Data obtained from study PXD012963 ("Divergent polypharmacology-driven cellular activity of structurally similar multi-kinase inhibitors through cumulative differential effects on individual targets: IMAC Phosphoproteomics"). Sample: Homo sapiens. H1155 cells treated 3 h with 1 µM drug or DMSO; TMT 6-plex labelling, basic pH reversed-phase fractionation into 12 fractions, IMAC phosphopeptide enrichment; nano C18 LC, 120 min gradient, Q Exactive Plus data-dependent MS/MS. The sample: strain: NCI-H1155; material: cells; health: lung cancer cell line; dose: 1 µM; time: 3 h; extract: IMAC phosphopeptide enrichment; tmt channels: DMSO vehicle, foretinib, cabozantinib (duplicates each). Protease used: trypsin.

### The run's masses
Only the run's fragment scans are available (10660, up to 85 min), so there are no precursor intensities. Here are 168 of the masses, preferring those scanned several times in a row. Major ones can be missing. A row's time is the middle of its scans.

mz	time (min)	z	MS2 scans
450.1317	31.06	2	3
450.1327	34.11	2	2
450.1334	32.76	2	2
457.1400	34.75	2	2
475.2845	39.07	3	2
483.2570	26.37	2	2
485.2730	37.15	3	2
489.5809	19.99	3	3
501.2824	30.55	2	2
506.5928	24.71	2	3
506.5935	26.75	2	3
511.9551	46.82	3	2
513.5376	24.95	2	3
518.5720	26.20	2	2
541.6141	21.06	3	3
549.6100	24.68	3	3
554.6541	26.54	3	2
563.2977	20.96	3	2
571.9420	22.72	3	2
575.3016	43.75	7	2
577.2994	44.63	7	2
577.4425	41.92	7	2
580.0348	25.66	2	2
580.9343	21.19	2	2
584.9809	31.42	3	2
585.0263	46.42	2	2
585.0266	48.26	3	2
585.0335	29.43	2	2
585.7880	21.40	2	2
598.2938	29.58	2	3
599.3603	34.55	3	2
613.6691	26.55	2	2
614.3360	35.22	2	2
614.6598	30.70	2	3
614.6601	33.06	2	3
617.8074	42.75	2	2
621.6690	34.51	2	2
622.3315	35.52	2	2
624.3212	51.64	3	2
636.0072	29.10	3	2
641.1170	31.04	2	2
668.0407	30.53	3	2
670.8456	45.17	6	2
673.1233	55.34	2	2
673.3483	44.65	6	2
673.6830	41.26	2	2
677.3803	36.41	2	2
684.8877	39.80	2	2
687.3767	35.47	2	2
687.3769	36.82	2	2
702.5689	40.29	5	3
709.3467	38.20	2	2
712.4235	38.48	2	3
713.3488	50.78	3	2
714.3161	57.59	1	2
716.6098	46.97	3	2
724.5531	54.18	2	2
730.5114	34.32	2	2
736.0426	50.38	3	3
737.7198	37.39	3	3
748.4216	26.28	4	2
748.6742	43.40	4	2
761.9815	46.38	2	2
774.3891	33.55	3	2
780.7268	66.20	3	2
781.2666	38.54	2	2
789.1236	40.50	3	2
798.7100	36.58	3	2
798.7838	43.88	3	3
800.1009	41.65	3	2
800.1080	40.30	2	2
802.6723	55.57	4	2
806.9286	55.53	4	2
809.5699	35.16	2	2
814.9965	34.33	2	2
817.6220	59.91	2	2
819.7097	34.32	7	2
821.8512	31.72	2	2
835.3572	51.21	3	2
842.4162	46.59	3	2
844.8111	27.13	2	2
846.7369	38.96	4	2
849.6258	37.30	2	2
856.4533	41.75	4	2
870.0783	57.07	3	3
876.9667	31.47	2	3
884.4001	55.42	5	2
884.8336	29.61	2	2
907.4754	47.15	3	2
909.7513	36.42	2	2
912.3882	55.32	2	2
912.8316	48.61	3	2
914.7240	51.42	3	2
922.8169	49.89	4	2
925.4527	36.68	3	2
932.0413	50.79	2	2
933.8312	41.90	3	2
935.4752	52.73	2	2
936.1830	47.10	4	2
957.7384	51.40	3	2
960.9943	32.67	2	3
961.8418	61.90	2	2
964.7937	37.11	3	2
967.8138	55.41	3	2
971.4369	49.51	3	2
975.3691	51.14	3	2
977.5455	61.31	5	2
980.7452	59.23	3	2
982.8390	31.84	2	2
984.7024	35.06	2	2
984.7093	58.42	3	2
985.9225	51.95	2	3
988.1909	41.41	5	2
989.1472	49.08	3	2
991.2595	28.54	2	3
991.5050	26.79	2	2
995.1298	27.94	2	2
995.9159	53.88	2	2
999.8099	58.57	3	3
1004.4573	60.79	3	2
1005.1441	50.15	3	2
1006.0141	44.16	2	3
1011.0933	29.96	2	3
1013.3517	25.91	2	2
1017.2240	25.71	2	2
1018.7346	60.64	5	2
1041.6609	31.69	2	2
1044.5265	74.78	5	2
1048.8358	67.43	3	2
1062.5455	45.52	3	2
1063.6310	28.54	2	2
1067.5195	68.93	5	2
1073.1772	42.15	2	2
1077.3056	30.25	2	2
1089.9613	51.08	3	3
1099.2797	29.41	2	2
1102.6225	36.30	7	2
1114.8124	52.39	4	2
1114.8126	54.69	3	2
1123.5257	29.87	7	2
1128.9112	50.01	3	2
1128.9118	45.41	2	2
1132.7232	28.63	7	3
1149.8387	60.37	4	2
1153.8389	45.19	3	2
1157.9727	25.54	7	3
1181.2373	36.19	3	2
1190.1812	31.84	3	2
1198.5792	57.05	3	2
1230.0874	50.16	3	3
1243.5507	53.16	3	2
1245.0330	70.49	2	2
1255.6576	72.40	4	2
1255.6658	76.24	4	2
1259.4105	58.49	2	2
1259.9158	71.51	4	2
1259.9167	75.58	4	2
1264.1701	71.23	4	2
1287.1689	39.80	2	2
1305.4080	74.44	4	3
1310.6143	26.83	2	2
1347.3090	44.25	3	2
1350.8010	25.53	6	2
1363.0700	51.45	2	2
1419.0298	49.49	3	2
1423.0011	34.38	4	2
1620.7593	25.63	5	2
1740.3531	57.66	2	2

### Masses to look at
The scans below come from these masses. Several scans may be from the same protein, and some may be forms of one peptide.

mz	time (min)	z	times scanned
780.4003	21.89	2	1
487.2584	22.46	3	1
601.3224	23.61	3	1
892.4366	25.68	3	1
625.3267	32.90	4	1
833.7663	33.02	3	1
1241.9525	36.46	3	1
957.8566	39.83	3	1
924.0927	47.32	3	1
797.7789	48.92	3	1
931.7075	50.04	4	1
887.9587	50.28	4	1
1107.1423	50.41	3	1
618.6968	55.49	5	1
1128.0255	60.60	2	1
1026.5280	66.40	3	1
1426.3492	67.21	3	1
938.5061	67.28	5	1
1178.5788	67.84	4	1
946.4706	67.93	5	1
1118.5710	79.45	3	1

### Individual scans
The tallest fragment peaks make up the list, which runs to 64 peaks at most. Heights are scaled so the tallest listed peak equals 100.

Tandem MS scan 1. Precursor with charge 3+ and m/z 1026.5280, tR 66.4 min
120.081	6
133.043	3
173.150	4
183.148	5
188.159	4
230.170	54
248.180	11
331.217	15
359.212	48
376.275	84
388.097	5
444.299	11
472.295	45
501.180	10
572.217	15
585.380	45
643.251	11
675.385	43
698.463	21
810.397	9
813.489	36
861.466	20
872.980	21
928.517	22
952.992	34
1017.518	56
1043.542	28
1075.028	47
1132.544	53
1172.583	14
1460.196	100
What each peak is: y1+ +K[+229.1629] = 376.275 | y4+ +PSD = 675.385 | y5+ +W = 861.466 | y12++ = 872.980 | b1+ +[+229.1629]-E = 359.212 | b2+ +I = 472.295 | b3+ +I = 585.380 | b4+ +L = 698.463 | b5+ +D = 813.489 | b6+ +D = 928.517 | b7+ +D = 1043.542 | b8+ +E = 1172.583 | a1+ = 331.217 | a2+ = 444.299 | immonium F = 120.081 | intact tag = 230.170
Possible sequences:
1) [+229.1629]-EIILDDDEC[+58.0055]PLQIFREWPSDK[+229.1629] (90%)

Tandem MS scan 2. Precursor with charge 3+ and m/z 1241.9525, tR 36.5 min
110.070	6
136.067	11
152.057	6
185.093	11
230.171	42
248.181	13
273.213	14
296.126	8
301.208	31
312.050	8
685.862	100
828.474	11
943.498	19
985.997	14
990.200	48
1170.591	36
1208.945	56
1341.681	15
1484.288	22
What each peak is: b1+ +(+229.16)-A = 301.208 | b6+ = 828.474 | b7+ +D = 943.498 | b11++ = 685.862 | b17++ = 985.997 | b25++ = 1484.288 | y2-H3PO4+ = 185.093 | a1+ = 273.213 | intact tag = 230.171
Possible sequences:
1) (+229.16)-APTTVEDRVGDSTPVSEK(+229.16)PVSAAVDANASES(+79.97)P with an M+2 precursor (40%)
2) (+229.16)-APTTVEDRVGDSTPVSEK(+229.16)PVSAAVDANAS(+79.97)ESP with an M+2 precursor (15%)
3) other (45%)

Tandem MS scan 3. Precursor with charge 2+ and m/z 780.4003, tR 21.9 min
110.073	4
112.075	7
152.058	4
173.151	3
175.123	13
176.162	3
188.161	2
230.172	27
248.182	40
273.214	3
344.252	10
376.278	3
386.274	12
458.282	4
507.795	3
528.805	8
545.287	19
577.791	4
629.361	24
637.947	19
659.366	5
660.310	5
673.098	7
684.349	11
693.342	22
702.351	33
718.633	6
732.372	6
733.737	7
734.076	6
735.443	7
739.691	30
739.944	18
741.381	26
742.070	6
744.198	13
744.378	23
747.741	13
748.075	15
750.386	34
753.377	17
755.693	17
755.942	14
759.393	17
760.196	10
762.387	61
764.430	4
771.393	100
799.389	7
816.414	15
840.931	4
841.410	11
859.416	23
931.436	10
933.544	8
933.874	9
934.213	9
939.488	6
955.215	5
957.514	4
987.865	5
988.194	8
What each peak is: y4+ = 545.287 | y6+ +DR = 816.414 | y7+ +D = 931.436 | b1+ +(+229.16)-R = 386.274 | b4+ +GAD = 629.361 | b5+ +D = 744.378 | b6+ +D = 859.416 | b10++ = 693.342 | y6-NH3+ = 799.389 | b6-H2O+ = 841.410 | prec-H2O++ = 771.393 | intact tag = 230.172
Possible sequences:
1) (+229.16)-RGADDDRPSWR (99%)

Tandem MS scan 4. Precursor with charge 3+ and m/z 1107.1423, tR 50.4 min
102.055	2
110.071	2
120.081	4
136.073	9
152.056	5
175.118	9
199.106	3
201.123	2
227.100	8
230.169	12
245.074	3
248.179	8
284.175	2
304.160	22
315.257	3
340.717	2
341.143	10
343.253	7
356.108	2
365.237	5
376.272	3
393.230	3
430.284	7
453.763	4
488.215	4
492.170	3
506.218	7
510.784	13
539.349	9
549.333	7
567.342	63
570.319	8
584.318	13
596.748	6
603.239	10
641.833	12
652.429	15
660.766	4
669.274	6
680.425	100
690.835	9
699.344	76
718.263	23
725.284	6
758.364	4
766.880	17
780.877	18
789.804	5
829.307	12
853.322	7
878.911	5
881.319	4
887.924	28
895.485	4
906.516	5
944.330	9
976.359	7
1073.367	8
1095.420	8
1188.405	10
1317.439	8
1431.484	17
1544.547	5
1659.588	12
What each peak is: y1+ +R = 175.118 | y2+ +E = 304.160 | y4+ +SD = 506.218 | y5+ +Y = 669.274 | b1+ +[+229.1629]-I = 343.253 | b2+ +S = 430.284 | b3+ +H = 567.342 | b3++ = 284.175 | b4+ +I = 680.425 | b4++ = 340.717 | b6+ +PE = 906.516 | b6++ = 453.763 | b7++ +N = 510.784 | b8++ +F = 584.318 | b9++ +D = 641.833 | b10++ +D = 699.344 | b11++ +Y = 780.877 | b13++ +VD = 887.924 | b3-H2O+ = 549.333 | b10-NH3++ = 690.835 | b13-H2O++ = 878.911 | a1+ = 315.257 | a3+ = 539.349 | a4+ = 652.429 | int. PE-CO = 199.106 | int. PE = 227.100 | int. ED = 245.074 | int. PEN = 341.143 | int. PENF = 488.215 | int. NFDD = 492.170 | int. PENFD = 603.239 | int. PENFDD = 718.263 | immonium E = 102.055 | immonium H = 110.071 | immonium F = 120.081 | immonium Y = 136.073 | intact tag = 230.169
Possible sequences:
1) [+229.1629]-ISHIPENFDDYVDINEDEDC[+58.0055]YSDER (90%)

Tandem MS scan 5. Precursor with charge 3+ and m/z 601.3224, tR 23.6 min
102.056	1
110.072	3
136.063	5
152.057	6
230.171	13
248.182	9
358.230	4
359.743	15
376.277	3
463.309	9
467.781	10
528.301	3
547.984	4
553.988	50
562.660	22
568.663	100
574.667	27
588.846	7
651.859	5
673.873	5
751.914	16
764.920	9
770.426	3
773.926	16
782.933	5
What each peak is: y1+ +K(+229.16) = 376.277 | y2+ +S = 463.309 | y4++ +RV = 359.743 | y6++ +TD = 467.781 | y8++ +IE = 588.846 | b1+ +(+229.16)-Q = 358.230 | b3-H3PO4+ = 528.301 | b5-H3PO4+ = 770.426 | prec-H3PO4+++ = 568.663 | immonium E = 102.056 | intact tag = 230.171
Possible sequences:
1) (+229.16)-QTS(+79.97)IETDRVSK(+229.16) (70%)
2) (+229.16)-QT(+79.97)SIETDRVSK(+229.16) (25%)

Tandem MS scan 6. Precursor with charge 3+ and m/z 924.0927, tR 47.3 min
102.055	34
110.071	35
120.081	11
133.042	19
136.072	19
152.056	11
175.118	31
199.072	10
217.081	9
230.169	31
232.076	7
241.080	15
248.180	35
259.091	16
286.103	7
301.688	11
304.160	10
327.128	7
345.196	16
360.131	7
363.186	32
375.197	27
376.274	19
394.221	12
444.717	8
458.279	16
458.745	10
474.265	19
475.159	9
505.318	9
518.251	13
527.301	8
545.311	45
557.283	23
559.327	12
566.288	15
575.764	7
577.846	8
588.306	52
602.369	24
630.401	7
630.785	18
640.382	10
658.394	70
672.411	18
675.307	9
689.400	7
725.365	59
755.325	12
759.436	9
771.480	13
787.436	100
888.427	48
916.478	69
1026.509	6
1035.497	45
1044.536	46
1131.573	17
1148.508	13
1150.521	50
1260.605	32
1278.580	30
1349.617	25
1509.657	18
What each peak is: y1+ +R = 175.118 | y2+ +E = 304.160 | y3+ +A = 375.197 | y4+ +V = 474.265 | y5+ +N = 588.306 | y6+ +H = 725.365 | y6++ = 363.186 | y7+ +Y = 888.427 | y7++ = 444.717 | y8+ +F = 1035.497 | y8++ = 518.251 | y9+ +D = 1150.521 | y9++ = 575.764 | y10+ +Q = 1278.580 | y11+ +A = 1349.617 | y11++ = 675.307 | b1+ +[+229.1629]-D = 345.196 | b2+ +L = 458.279 | b3+ +S = 545.311 | b4+ +I = 658.394 | b5+ +E = 787.436 | b6+ +E = 916.478 | b7+ +Q = 1044.536 | b8+ +S = 1131.573 | b9+ +E = 1260.605 | y10-H2O++ = 630.785 | b3-H2O+ = 527.301 | b4-H2O+ = 640.382 | a4+ = 630.401 | int. SE-H2O = 199.072 | int. SE = 217.081 | int. EE-H2O = 241.080 | int. EE = 259.091 | immonium E = 102.055 | immonium H = 110.071 | immonium F = 120.081 | intact tag = 230.169
Possible sequences:
1) [+229.1629]-DLSIEEQSEC[+58.0055]AQDFYHNVAER (90%)

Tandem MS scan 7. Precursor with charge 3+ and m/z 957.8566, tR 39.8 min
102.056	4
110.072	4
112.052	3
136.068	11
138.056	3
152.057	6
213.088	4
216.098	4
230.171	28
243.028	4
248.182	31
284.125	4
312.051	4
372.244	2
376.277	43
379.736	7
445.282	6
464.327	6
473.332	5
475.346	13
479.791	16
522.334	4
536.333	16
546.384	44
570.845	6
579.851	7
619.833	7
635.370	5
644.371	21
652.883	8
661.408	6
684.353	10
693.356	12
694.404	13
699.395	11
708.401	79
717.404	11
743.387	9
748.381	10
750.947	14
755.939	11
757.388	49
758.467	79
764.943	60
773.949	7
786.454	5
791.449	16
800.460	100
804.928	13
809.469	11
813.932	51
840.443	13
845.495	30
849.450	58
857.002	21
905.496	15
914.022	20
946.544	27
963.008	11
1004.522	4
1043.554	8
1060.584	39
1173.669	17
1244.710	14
What each peak is: y1+ +K(+229.16) = 376.277 | y2+ +V = 475.346 | y3+ +A = 546.384 | y4+ +D = 661.408 | y5+ +P = 758.467 | y5++ = 379.736 | y6+ +S = 845.495 | y7+ +T = 946.544 | y8+ +N = 1060.584 | y9+ +I = 1173.669 | y10+ +A = 1244.710 | b4++ = 445.282 | b8++ = 693.356 | b9++ +Q = 757.388 | b10++ +L = 813.932 | b11++ +A = 849.450 | b13++ +IN = 963.008 | y8-NH3+ = 1043.554 | b5-H3PO4++ = 479.791 | b6-H3PO4++ = 536.333 | b7-H3PO4++ = 579.851 | b7-H2O++ = 619.833 | b8-H2O++ = 684.353 | b9-H3PO4++ = 708.401 | b9-H2O++ = 748.381 | b10-H3PO4++ = 764.943 | b10-H2O++ = 804.928 | b11-H3PO4++ = 800.460 | b11-H2O++ = 840.443 | b12-H3PO4++ = 857.002 | b13-H3PO4++ = 914.022 | int. PD = 213.088 | int. NT = 216.098 | int. PDA = 284.125 | immonium E = 102.056 | intact tag = 230.171
Possible sequences:
1) (+229.16)-TK(+229.16)SNS(+79.97)LSEQLAINTSPDAVK(+229.16) with an M+1 precursor (90%)
2) (+229.16)-T(+79.97)K(+229.16)SNSLSEQLAINTSPDAVK(+229.16) with an M+1 precursor (5%)

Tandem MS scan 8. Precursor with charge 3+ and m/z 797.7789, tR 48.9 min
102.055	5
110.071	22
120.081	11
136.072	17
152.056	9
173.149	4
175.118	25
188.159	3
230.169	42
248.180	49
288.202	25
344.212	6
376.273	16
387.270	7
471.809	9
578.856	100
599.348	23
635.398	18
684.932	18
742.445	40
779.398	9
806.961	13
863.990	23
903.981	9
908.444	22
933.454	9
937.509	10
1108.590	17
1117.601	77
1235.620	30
What each peak is: y1+ +R = 175.118 | y2+ +L = 288.202 | y6+ = 779.398 | y7+ +E = 908.444 | y10+ +LVD = 1235.620 | y13++ +K(+229.16)VD = 903.981 | b1+ +(+229.16)-N = 344.212 | b4++ +QIK(+229.16) = 471.809 | b6++ +VD = 578.856 | b7++ +L = 635.398 | b8++ +V = 684.932 | b9++ +D = 742.445 | b10++ +E = 806.961 | b11++ +N = 863.990 | immonium E = 102.055 | immonium F = 120.081 | intact tag = 230.169
Possible sequences:
1) (+229.16)-NQIK(+229.16)VDLVDENFTELR (99%)

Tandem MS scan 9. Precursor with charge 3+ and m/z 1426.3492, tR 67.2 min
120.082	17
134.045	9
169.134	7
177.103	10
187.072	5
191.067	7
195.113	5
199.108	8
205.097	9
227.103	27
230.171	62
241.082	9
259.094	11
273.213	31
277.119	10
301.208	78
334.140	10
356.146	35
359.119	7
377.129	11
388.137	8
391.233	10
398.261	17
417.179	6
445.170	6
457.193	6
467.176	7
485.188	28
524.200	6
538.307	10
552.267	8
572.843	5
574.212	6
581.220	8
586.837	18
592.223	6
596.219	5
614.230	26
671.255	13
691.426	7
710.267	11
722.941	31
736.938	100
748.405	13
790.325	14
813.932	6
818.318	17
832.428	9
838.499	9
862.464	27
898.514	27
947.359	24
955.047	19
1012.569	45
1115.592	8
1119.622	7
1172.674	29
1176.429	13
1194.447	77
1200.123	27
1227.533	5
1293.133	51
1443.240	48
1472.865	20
What each peak is: y1+ +D = 134.045 | y2+ +G = 191.067 | y4+ +EG = 377.129 | y5+ +F = 524.200 | y6+ +G = 581.220 | y7+ +E = 710.267 | y11+ = 1194.447 | b1+ +[+229.1629]-A = 301.208 | b2+ +P = 398.261 | b5+ +PPV = 691.426 | b6+ +F = 838.499 | b8+ +YN = 1115.592 | b9+ +K[+229.1629] = 1472.865 | b9++ = 736.938 | b12++ +PPE = 898.514 | b13++ +I = 955.047 | b14++ +D = 1012.569 | b16++ +IT = 1119.622 | b17++ +C[+58.0055] = 1200.123 | y4-H2O+ = 359.119 | y11-H2O+ = 1176.429 | a1+ = 273.213 | int. GF-CO = 177.103 | int. DA = 187.072 | int. PP = 195.113 | int. PE-CO = 199.108 | int. GF = 205.097 | int. PE = 227.103 | int. EE-H2O = 241.082 | int. EE = 259.094 | int. FE = 277.119 | int. EGF = 334.140 | int. PEE = 356.146 | int. EEE = 388.137 | int. PPPV = 391.233 | int. PEEE = 485.188 | int. PPPVF = 538.307 | int. PPEID = 552.267 | int. PEEEE = 614.230 | int. PEEEEG = 671.255 | immonium F = 120.082 | intact tag = 230.171
Possible sequences:
1) [+229.1629]-APPPVFYNK[+229.1629]PPEIDITC[+58.0055]WDADPVPEEEEGFEGGD with an M+1 precursor (90%)

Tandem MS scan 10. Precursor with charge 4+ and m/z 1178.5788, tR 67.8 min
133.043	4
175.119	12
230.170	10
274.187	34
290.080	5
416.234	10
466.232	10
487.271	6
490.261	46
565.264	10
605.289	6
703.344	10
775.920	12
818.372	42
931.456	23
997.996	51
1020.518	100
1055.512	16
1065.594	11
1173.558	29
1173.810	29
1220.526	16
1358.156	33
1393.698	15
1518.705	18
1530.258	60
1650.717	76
What each peak is: y1+ +R = 175.119 | y2+ +V = 274.187 | y4+ +SE = 490.261 | y5+ +D = 605.289 | y12++ = 775.920 | y16++ = 997.996 | y17++ +D = 1055.512 | b2+ +[+229.1629]-GE = 416.234 | b3+ +A = 487.271 | b5+ +SE = 703.344 | b6+ +D = 818.372 | b7+ +L = 931.456 | prec-H2O++++ = 1173.810 | intact tag = 230.170
Possible sequences:
1) [+229.1629]-GEASEDLC[+58.0055]EMALDPELLLLRDDGEEEFAGAK[+229.1629]LEDSEVR with an M+1 precursor (90%)

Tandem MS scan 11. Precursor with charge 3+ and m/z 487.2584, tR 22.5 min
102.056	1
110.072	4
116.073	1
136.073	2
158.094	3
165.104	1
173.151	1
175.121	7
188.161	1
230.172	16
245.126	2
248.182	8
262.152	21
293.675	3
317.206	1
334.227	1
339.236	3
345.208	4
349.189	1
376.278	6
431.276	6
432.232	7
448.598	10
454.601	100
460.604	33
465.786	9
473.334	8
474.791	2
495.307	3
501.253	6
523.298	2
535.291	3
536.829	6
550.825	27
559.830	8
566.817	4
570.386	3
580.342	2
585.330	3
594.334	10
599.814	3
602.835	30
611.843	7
What each peak is: y1+ +R = 175.121 | y2+ +S = 262.152 | y5++ +LK(+229.16)E = 431.276 | b1+ +(+229.16)-S = 317.206 | b2+ +D = 432.232 | b5++ +S(+79.97)LK(+229.16) = 535.291 | b6++ +E = 599.814 | y1-NH3+ = 158.094 | y2-NH3+ = 245.126 | y6-H3PO4++ = 465.786 | y7-H3PO4++ = 523.298 | b3-H3PO4+ = 501.253 | b6-H3PO4++ = 550.825 | prec-H3PO4+++ = 454.601 | immonium E = 102.056 | intact tag = 230.172
Possible sequences:
1) (+229.16)-SDS(+79.97)LK(+229.16)ESR (99%)

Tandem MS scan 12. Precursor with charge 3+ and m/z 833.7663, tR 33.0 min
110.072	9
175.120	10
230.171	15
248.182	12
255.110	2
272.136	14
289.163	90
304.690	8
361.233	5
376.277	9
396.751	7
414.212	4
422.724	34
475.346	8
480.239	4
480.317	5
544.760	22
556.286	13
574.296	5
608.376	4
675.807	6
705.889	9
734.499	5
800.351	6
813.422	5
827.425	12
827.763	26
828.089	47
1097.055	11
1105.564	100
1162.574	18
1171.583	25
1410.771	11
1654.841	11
What each peak is: y1+ +R = 175.120 | y2+ +N = 289.163 | y5+ +GLD = 574.296 | y7++ +NR = 422.724 | y8++ +D = 480.239 | y9++ +E = 544.760 | y11++ +FD = 675.807 | b2+ +(+229.16)-FK(+229.16) = 734.499 | b8+ = 1410.771 | b8++ = 705.889 | b10+ +ED = 1654.841 | b15++ = 1105.564 | y2-NH3+ = 272.136 | y5-H2O+ = 556.286 | y7-NH3++ = 414.212 | b15-NH3++ = 1097.055 | prec-H2O+++ = 827.425 | intact tag = 230.171 | prec-H2O+++ isotope = 827.763
Possible sequences:
1) (+229.16)-FK(+229.16)VGEEFDEDNRGLDNR with an M+1 precursor (99%)

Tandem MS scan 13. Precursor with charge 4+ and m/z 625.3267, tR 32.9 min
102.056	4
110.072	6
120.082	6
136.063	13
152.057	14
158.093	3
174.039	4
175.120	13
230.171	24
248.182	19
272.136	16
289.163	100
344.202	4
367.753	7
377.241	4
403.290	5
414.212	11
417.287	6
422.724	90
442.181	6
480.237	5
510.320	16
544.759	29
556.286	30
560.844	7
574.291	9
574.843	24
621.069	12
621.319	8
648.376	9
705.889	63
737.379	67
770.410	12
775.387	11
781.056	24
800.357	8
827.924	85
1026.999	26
What each peak is: y1+ +R = 175.120 | y2+ +N = 289.163 | y5+ +GLD = 574.291 | y7++ +NR = 422.724 | y8++ +D = 480.237 | y9++ +E = 544.759 | b1+ +(+229.16)-F = 377.241 | b2++ +K(+229.16) = 367.753 | b3++ +V = 417.287 | b5++ +GE = 510.320 | b6++ +E = 574.843 | b7++ +F = 648.376 | b8++ +D = 705.889 | b9++ +E = 770.410 | b10++ +D = 827.924 | b15+++ = 737.379 | b16+++ +N = 775.387 | y1-NH3+ = 158.093 | y2-NH3+ = 272.136 | y5-H2O+ = 556.286 | y7-NH3++ = 414.212 | prec-NH3++++ = 621.069 | immonium E = 102.056 | immonium F = 120.082 | intact tag = 230.171 | prec-NH3++++ isotope = 621.319
Possible sequences:
1) (+229.16)-FK(+229.16)VGEEFDEDNRGLDNR (99%)

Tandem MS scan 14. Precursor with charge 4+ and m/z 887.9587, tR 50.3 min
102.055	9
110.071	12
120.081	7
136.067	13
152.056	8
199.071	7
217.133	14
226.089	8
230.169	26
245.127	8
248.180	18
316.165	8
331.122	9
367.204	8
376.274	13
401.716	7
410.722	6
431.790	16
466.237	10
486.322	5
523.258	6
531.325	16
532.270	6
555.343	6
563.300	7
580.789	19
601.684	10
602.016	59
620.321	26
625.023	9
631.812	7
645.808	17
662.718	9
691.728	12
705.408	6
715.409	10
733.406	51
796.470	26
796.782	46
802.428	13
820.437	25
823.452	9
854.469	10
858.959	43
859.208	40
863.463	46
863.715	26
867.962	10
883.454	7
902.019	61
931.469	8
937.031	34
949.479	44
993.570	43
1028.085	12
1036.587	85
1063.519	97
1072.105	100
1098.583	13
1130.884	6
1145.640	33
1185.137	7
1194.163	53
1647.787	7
What each peak is: y1+ +K(+229.16) = 376.274 | y3++ +EK(+229.16) = 431.790 | y7+++ = 531.325 | y9+++ +PD = 602.016 | b3+ +(+229.16)-EGF = 563.300 | b4+ +G = 620.321 | b5+ +L = 733.406 | b6+ +S = 820.437 | b7+ +E = 949.479 | b8+ +N = 1063.519 | y10-H3PO4++ = 937.031 | y11-H3PO4++ = 993.570 | b6-H2O+ = 802.428 | b7-H2O+ = 931.469 | a5+ = 705.408 | prec-H3PO4++++ = 863.463 | prec-H2O++++ = 883.454 | int. PFA = 316.165 | int. SEN = 331.122 | immonium E = 102.055 | immonium F = 120.081 | intact tag = 230.169 | prec-H3PO4++++ isotope = 863.715
Possible sequences:
1) (+229.16)-EGFGLSENPFASLS(+79.97)PDEQK(+229.16)DEK(+229.16)K(+229.16) (99%)

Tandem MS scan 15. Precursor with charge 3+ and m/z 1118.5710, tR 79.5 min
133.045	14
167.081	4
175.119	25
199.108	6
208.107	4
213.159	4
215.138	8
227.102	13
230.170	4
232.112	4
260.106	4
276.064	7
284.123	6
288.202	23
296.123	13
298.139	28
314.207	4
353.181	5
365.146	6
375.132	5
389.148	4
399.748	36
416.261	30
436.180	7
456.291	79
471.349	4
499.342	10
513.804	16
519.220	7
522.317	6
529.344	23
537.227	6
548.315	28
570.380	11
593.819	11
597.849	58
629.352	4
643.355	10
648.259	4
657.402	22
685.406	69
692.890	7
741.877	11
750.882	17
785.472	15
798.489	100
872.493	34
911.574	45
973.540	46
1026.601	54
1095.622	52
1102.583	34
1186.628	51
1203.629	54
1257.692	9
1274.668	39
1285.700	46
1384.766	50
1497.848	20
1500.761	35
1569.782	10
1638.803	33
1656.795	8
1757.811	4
What each peak is: y1+ +R = 175.119 | y2+ +L = 288.202 | y3+ +Q = 416.261 | y4+ +L = 529.344 | y5+ +Q = 657.402 | y7+ +SQ = 872.493 | y8+ +T = 973.540 | y9+ +E = 1102.583 | y10+ +T = 1203.629 | y11+ +A = 1274.668 | y13+ +PE = 1500.761 | y13++ = 750.882 | b3+ +[+229.1629]-LGV = 499.342 | b4+ +A = 570.380 | b5+ +D = 685.406 | b6+ +I = 798.489 | b7+ +I = 911.574 | b8+ +D = 1026.601 | y13-H2O++ = 741.877 | y14-H3PO4+ = 1569.782 | a3+ = 471.349 | int. PE-CO = 199.108 | int. VL = 213.159 | int. LT = 215.138 | int. PE = 227.102 | int. PEA = 298.139 | int. VLT = 314.207 | intact tag = 230.170
Possible sequences:
1) [+229.1629]-LGVADIIDC[+58.0055]VVLTSS[+79.9663]PEATETSQQLQLR (80%)
2) [+229.1629]-LGVADIIDC[+58.0055]VVLTS[+79.9663]SPEATETSQQLQLR (10%)
3) other (10%)

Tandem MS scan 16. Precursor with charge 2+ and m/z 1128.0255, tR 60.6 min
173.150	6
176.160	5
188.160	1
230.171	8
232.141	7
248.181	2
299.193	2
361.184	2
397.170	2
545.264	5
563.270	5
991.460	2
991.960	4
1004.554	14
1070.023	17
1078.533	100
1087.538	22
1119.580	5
What each peak is: y2+ +GR = 232.141 | y3+ +E = 361.184 | y9+ = 1004.554 | y10+ +D = 1119.580 | b1+ +(+229.16)-S(+79.97) = 397.170 | b3-H3PO4+ = 545.264 | intact tag = 230.171
Possible sequences:
1) (+229.16)-S(+79.97)MDELNHDFQALALEGR (90%)

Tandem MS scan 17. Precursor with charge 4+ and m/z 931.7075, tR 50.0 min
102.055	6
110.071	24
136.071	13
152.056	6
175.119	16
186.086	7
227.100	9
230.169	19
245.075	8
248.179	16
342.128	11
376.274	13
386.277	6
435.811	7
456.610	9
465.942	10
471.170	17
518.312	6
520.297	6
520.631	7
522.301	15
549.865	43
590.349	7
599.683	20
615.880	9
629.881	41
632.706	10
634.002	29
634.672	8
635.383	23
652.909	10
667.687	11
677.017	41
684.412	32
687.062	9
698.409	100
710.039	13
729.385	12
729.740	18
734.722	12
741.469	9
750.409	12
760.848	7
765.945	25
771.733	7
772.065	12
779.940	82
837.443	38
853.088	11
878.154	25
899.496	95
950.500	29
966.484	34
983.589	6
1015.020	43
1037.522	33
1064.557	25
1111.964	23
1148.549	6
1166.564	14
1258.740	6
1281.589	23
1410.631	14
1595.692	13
What each peak is: y1+ +R = 175.119 | y4+ +FSI = 522.301 | y5+ +I = 635.383 | y6+ +D = 750.409 | y7+ +S = 837.443 | y8+ +E = 966.484 | y9+ +A = 1037.522 | y10+ +E = 1166.564 | y11+ +D = 1281.589 | y12+ +E = 1410.631 | b3++ +[+229.1629]-K[+229.1629]AL = 386.277 | b4++ +V = 435.811 | b6++ +LD = 549.865 | b16+++ = 772.065 | y10-H2O+ = 1148.549 | y13-H2O++ = 760.848 | int. PED = 342.128 | int. PEDE = 471.170 | immonium E = 102.055 | immonium H = 110.071 | intact tag = 230.169
Possible sequences:
1) [+229.1629]-K[+229.1629]ALVLDC[+58.0055]HYPEDEVGQEDEAESDIFSIR (90%)

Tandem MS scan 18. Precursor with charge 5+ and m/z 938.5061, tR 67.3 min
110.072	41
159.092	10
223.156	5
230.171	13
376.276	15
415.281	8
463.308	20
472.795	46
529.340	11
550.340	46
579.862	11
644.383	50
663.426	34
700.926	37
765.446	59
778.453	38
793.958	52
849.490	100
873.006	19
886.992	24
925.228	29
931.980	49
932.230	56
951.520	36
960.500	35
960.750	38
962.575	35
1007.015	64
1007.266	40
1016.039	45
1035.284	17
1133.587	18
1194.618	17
What each peak is: y1+ +K(+229.16) = 376.276 | y2+ +S = 463.308 | y3+ +S = 550.340 | y4+ +L = 663.426 | y5+ +D = 778.453 | y6+ +A = 849.490 | y7+ +I = 962.575 | b3++ +(+229.16)-K(+229.16)IE = 415.281 | b4++ +D = 472.795 | b5++ +L = 529.340 | b6++ +T = 579.862 | b7++ +E = 644.383 | b8++ +L = 700.926 | b9++ +E = 765.446 | b10++ +G = 793.958 | b11++ +W = 886.992 | b12++ +E = 951.520 | b13++ +E = 1016.039 | b16++ +LED = 1194.618 | immonium H = 110.072 | immonium W = 159.092 | intact tag = 230.171
Possible sequences:
1) (+229.16)-K(+229.16)IEDLTELEGWEELEDNEK(+229.16)EQITQHIADLSSK(+229.16) with an M+2 precursor (80%)
2) (+229.16)-K(+229.16)IEDLTELEGWEELEDN(+0.98)EK(+229.16)EQITQHIADLSSK(+229.16) with an M+1 precursor (10%)

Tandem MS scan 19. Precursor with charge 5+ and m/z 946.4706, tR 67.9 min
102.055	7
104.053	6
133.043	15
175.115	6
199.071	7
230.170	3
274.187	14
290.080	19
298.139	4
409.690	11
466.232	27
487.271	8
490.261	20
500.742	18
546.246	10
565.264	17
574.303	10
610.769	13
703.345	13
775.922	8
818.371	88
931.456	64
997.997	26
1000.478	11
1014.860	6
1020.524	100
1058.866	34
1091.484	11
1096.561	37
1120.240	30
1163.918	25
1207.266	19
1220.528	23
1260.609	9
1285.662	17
What each peak is: y2+ +VR = 274.187 | y4+ +SE = 490.261 | y12++ = 775.922 | y16++ = 997.997 | y25+++ = 1020.524 | y26+++ +D = 1058.866 | y27+++ +L = 1096.561 | y28+++ +A = 1120.240 | b3+ +[+229.1629]-GEA = 487.271 | b4+ +S = 574.303 | b5+ +E = 703.345 | b6+ +D = 818.371 | b7+ +L = 931.456 | immonium E = 102.055 | immonium M = 104.053 | intact tag = 230.170
Possible sequences:
1) [+229.1629]-GEASEDLC[+58.0055]EM[+15.9949]ALDPELLLLRDDGEEEFAGAK[+229.1629]LEDSEVR with an M+2 precursor (90%)

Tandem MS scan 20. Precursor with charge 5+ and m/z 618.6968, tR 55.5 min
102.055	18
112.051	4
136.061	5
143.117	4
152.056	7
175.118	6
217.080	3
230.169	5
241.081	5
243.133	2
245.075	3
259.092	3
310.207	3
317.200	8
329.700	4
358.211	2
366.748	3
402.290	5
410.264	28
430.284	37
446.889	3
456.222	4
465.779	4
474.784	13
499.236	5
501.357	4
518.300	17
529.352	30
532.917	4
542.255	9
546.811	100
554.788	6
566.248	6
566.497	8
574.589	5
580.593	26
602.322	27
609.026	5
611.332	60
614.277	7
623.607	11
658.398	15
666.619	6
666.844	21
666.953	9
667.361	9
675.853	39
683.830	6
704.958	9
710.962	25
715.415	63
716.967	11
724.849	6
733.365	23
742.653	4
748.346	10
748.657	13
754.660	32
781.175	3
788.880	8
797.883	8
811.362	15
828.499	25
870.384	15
What each peak is: y1+ +R = 175.118 | y3++ +SK(+229.16) = 310.207 | y4++ +I = 366.748 | y5++ +S = 410.264 | y6++ +E = 474.784 | y7++ +S = 518.300 | y8++ +G = 546.811 | y9++ +E = 611.332 | y10++ +E = 675.853 | y11++ +D = 733.365 | y12++ +E = 797.883 | y16+++ = 716.967 | y17+++ +I = 754.660 | y19+++ +GI = 811.362 | b1+ +(+229.16)-S = 317.200 | b2+ +I = 430.284 | b3+ +V = 529.352 | b4+ +E = 658.398 | b5+ +G = 715.415 | b6+ +I = 828.499 | y6-H2O++ = 465.779 | y9-H2O++ = 602.322 | y10-H2O++ = 666.844 | y11-NH3++ = 724.849 | y12-H2O++ = 788.880 | a2+ = 402.290 | a3+ = 501.357 | int. SE = 217.080 | int. EE-H2O = 241.081 | int. ED = 245.075 | int. EE = 259.092 | immonium E = 102.055 | intact tag = 230.169
Possible sequences:
1) (+229.16)-SIVEGIIEEEEEDEEGSESISK(+229.16)R with a calcium ion in place of two protons (+37.947 Da); the site is not settled (90%)

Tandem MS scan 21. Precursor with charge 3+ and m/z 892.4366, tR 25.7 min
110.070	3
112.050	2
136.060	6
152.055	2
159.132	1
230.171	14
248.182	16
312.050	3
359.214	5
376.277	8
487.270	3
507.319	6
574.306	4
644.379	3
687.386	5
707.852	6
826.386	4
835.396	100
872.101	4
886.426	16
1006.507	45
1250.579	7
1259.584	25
What each peak is: y1+ +K(+229.16) = 376.277 | y2+ +M = 507.319 | y3+ +H = 644.379 | y11++ = 835.396 | b1+ +(+229.16)-E = 359.214 | b2+ +Q = 487.270 | b3+ +S = 574.306 | b4+ +I = 687.386 | b7+ +FGD = 1006.507 | b10++ +HRD = 707.852 | y11-H2O++ = 826.386 | prec-H2O+++ = 886.426 | immonium H = 110.070 | intact tag = 230.171
Possible sequences:
1) (+229.16)-EQSIFGDHRDEEEETHMK(+229.16) (99%)

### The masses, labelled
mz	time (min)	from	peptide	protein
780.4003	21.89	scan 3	(+229.16)-RGADDDRPSWR	EIF3A
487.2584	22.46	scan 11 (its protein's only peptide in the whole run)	(+229.16)-SDS(+79.97)LK(+229.16)ESR	SRSF12 (rests on one peptide)
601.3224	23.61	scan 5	(+229.16)-QTS(+79.97)IETDRVSK(+229.16) (site uncertain)	RABGEF1
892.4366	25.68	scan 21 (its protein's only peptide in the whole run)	(+229.16)-EQSIFGDHRDEEEETHMK(+229.16)	DBN1 (rests on one peptide)
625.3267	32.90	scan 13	(+229.16)-FK(+229.16)VGEEFDEDNRGLDNR	RBP7
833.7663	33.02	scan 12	(+229.16)-FK(+229.16)VGEEFDEDNRGLDNR with an M+1 precursor	RBP7
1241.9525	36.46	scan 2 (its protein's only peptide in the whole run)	(+229.16)-APTTVEDRVGDSTPVSEK(+229.16)PVSAAVDANASES(+79.97)P with an M+2 precursor (only a guess)	GORASP2, if the peptide is right (rests on one peptide)
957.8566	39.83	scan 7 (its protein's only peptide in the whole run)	(+229.16)-TK(+229.16)SNS(+79.97)LSEQLAINTSPDAVK(+229.16) with an M+1 precursor (site uncertain)	FKBP15 (rests on one peptide)
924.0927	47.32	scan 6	[+229.1629]-DLSIEEQSEC[+58.0055]AQDFYHNVAER	RABGEF1
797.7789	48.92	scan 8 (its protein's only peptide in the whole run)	(+229.16)-NQIK(+229.16)VDLVDENFTELR	UBE2K (rests on one peptide)
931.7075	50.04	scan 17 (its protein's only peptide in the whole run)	[+229.1629]-K[+229.1629]ALVLDC[+58.0055]HYPEDEVGQEDEAESDIFSIR	C1QBP (rests on one peptide)
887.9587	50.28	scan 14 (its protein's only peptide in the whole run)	(+229.16)-EGFGLSENPFASLS(+79.97)PDEQK(+229.16)DEK(+229.16)K(+229.16)	NUP42 (rests on one peptide)
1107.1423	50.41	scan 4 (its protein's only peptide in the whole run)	[+229.1629]-ISHIPENFDDYVDINEDEDC[+58.0055]YSDER	CEP350 (rests on one peptide)
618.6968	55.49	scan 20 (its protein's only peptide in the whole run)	(+229.16)-SIVEGIIEEEEEDEEGSESISK(+229.16)R + a calcium ion in place of two protons (+37.947 Da) (site open)	PPME1 (rests on one peptide)
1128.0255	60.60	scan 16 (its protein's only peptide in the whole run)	(+229.16)-S(+79.97)MDELNHDFQALALEGR	PUM1 (rests on one peptide)
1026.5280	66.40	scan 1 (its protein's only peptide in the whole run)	[+229.1629]-EIILDDDEC[+58.0055]PLQIFREWPSDK[+229.1629]	AFDN (rests on one peptide)
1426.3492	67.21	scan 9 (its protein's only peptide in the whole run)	[+229.1629]-APPPVFYNK[+229.1629]PPEIDITC[+58.0055]WDADPVPEEEEGFEGGD with an M+1 precursor	DBN1 (rests on one peptide)
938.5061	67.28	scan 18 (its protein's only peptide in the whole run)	(+229.16)-K(+229.16)IEDLTELEGWEELEDNEK(+229.16)EQITQHIADLSSK(+229.16) with an M+2 precursor (uncertain)	LIG3 (rests on one peptide)
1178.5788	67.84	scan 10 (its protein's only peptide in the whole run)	[+229.1629]-GEASEDLC[+58.0055]EMALDPELLLLRDDGEEEFAGAK[+229.1629]LEDSEVR with an M+1 precursor	CCAR2 (rests on one peptide)
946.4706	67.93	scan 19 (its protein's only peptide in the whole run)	[+229.1629]-GEASEDLC[+58.0055]EM[+15.9949]ALDPELLLLRDDGEEEFAGAK[+229.1629]LEDSEVR with an M+2 precursor	CCAR2 (rests on one peptide)
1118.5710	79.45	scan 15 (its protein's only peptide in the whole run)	[+229.1629]-LGVADIIDC[+58.0055]VVLTSS[+79.9663]PEATETSQQLQLR (site uncertain)	NFATC2IP (rests on one peptide)

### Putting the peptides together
- Scans 5 and 6: 2 peptides of Rab5 GDP/GTP exchange factor (RABGEF1, Q9UJ41). These scans cover residues 130-140 and 172-192 of its 491 residues.
- Scans 9 and 21: 2 peptides of Drebrin (DBN1, Q16643). These scans cover residues 253-270 and 616-649 of its 649 residues.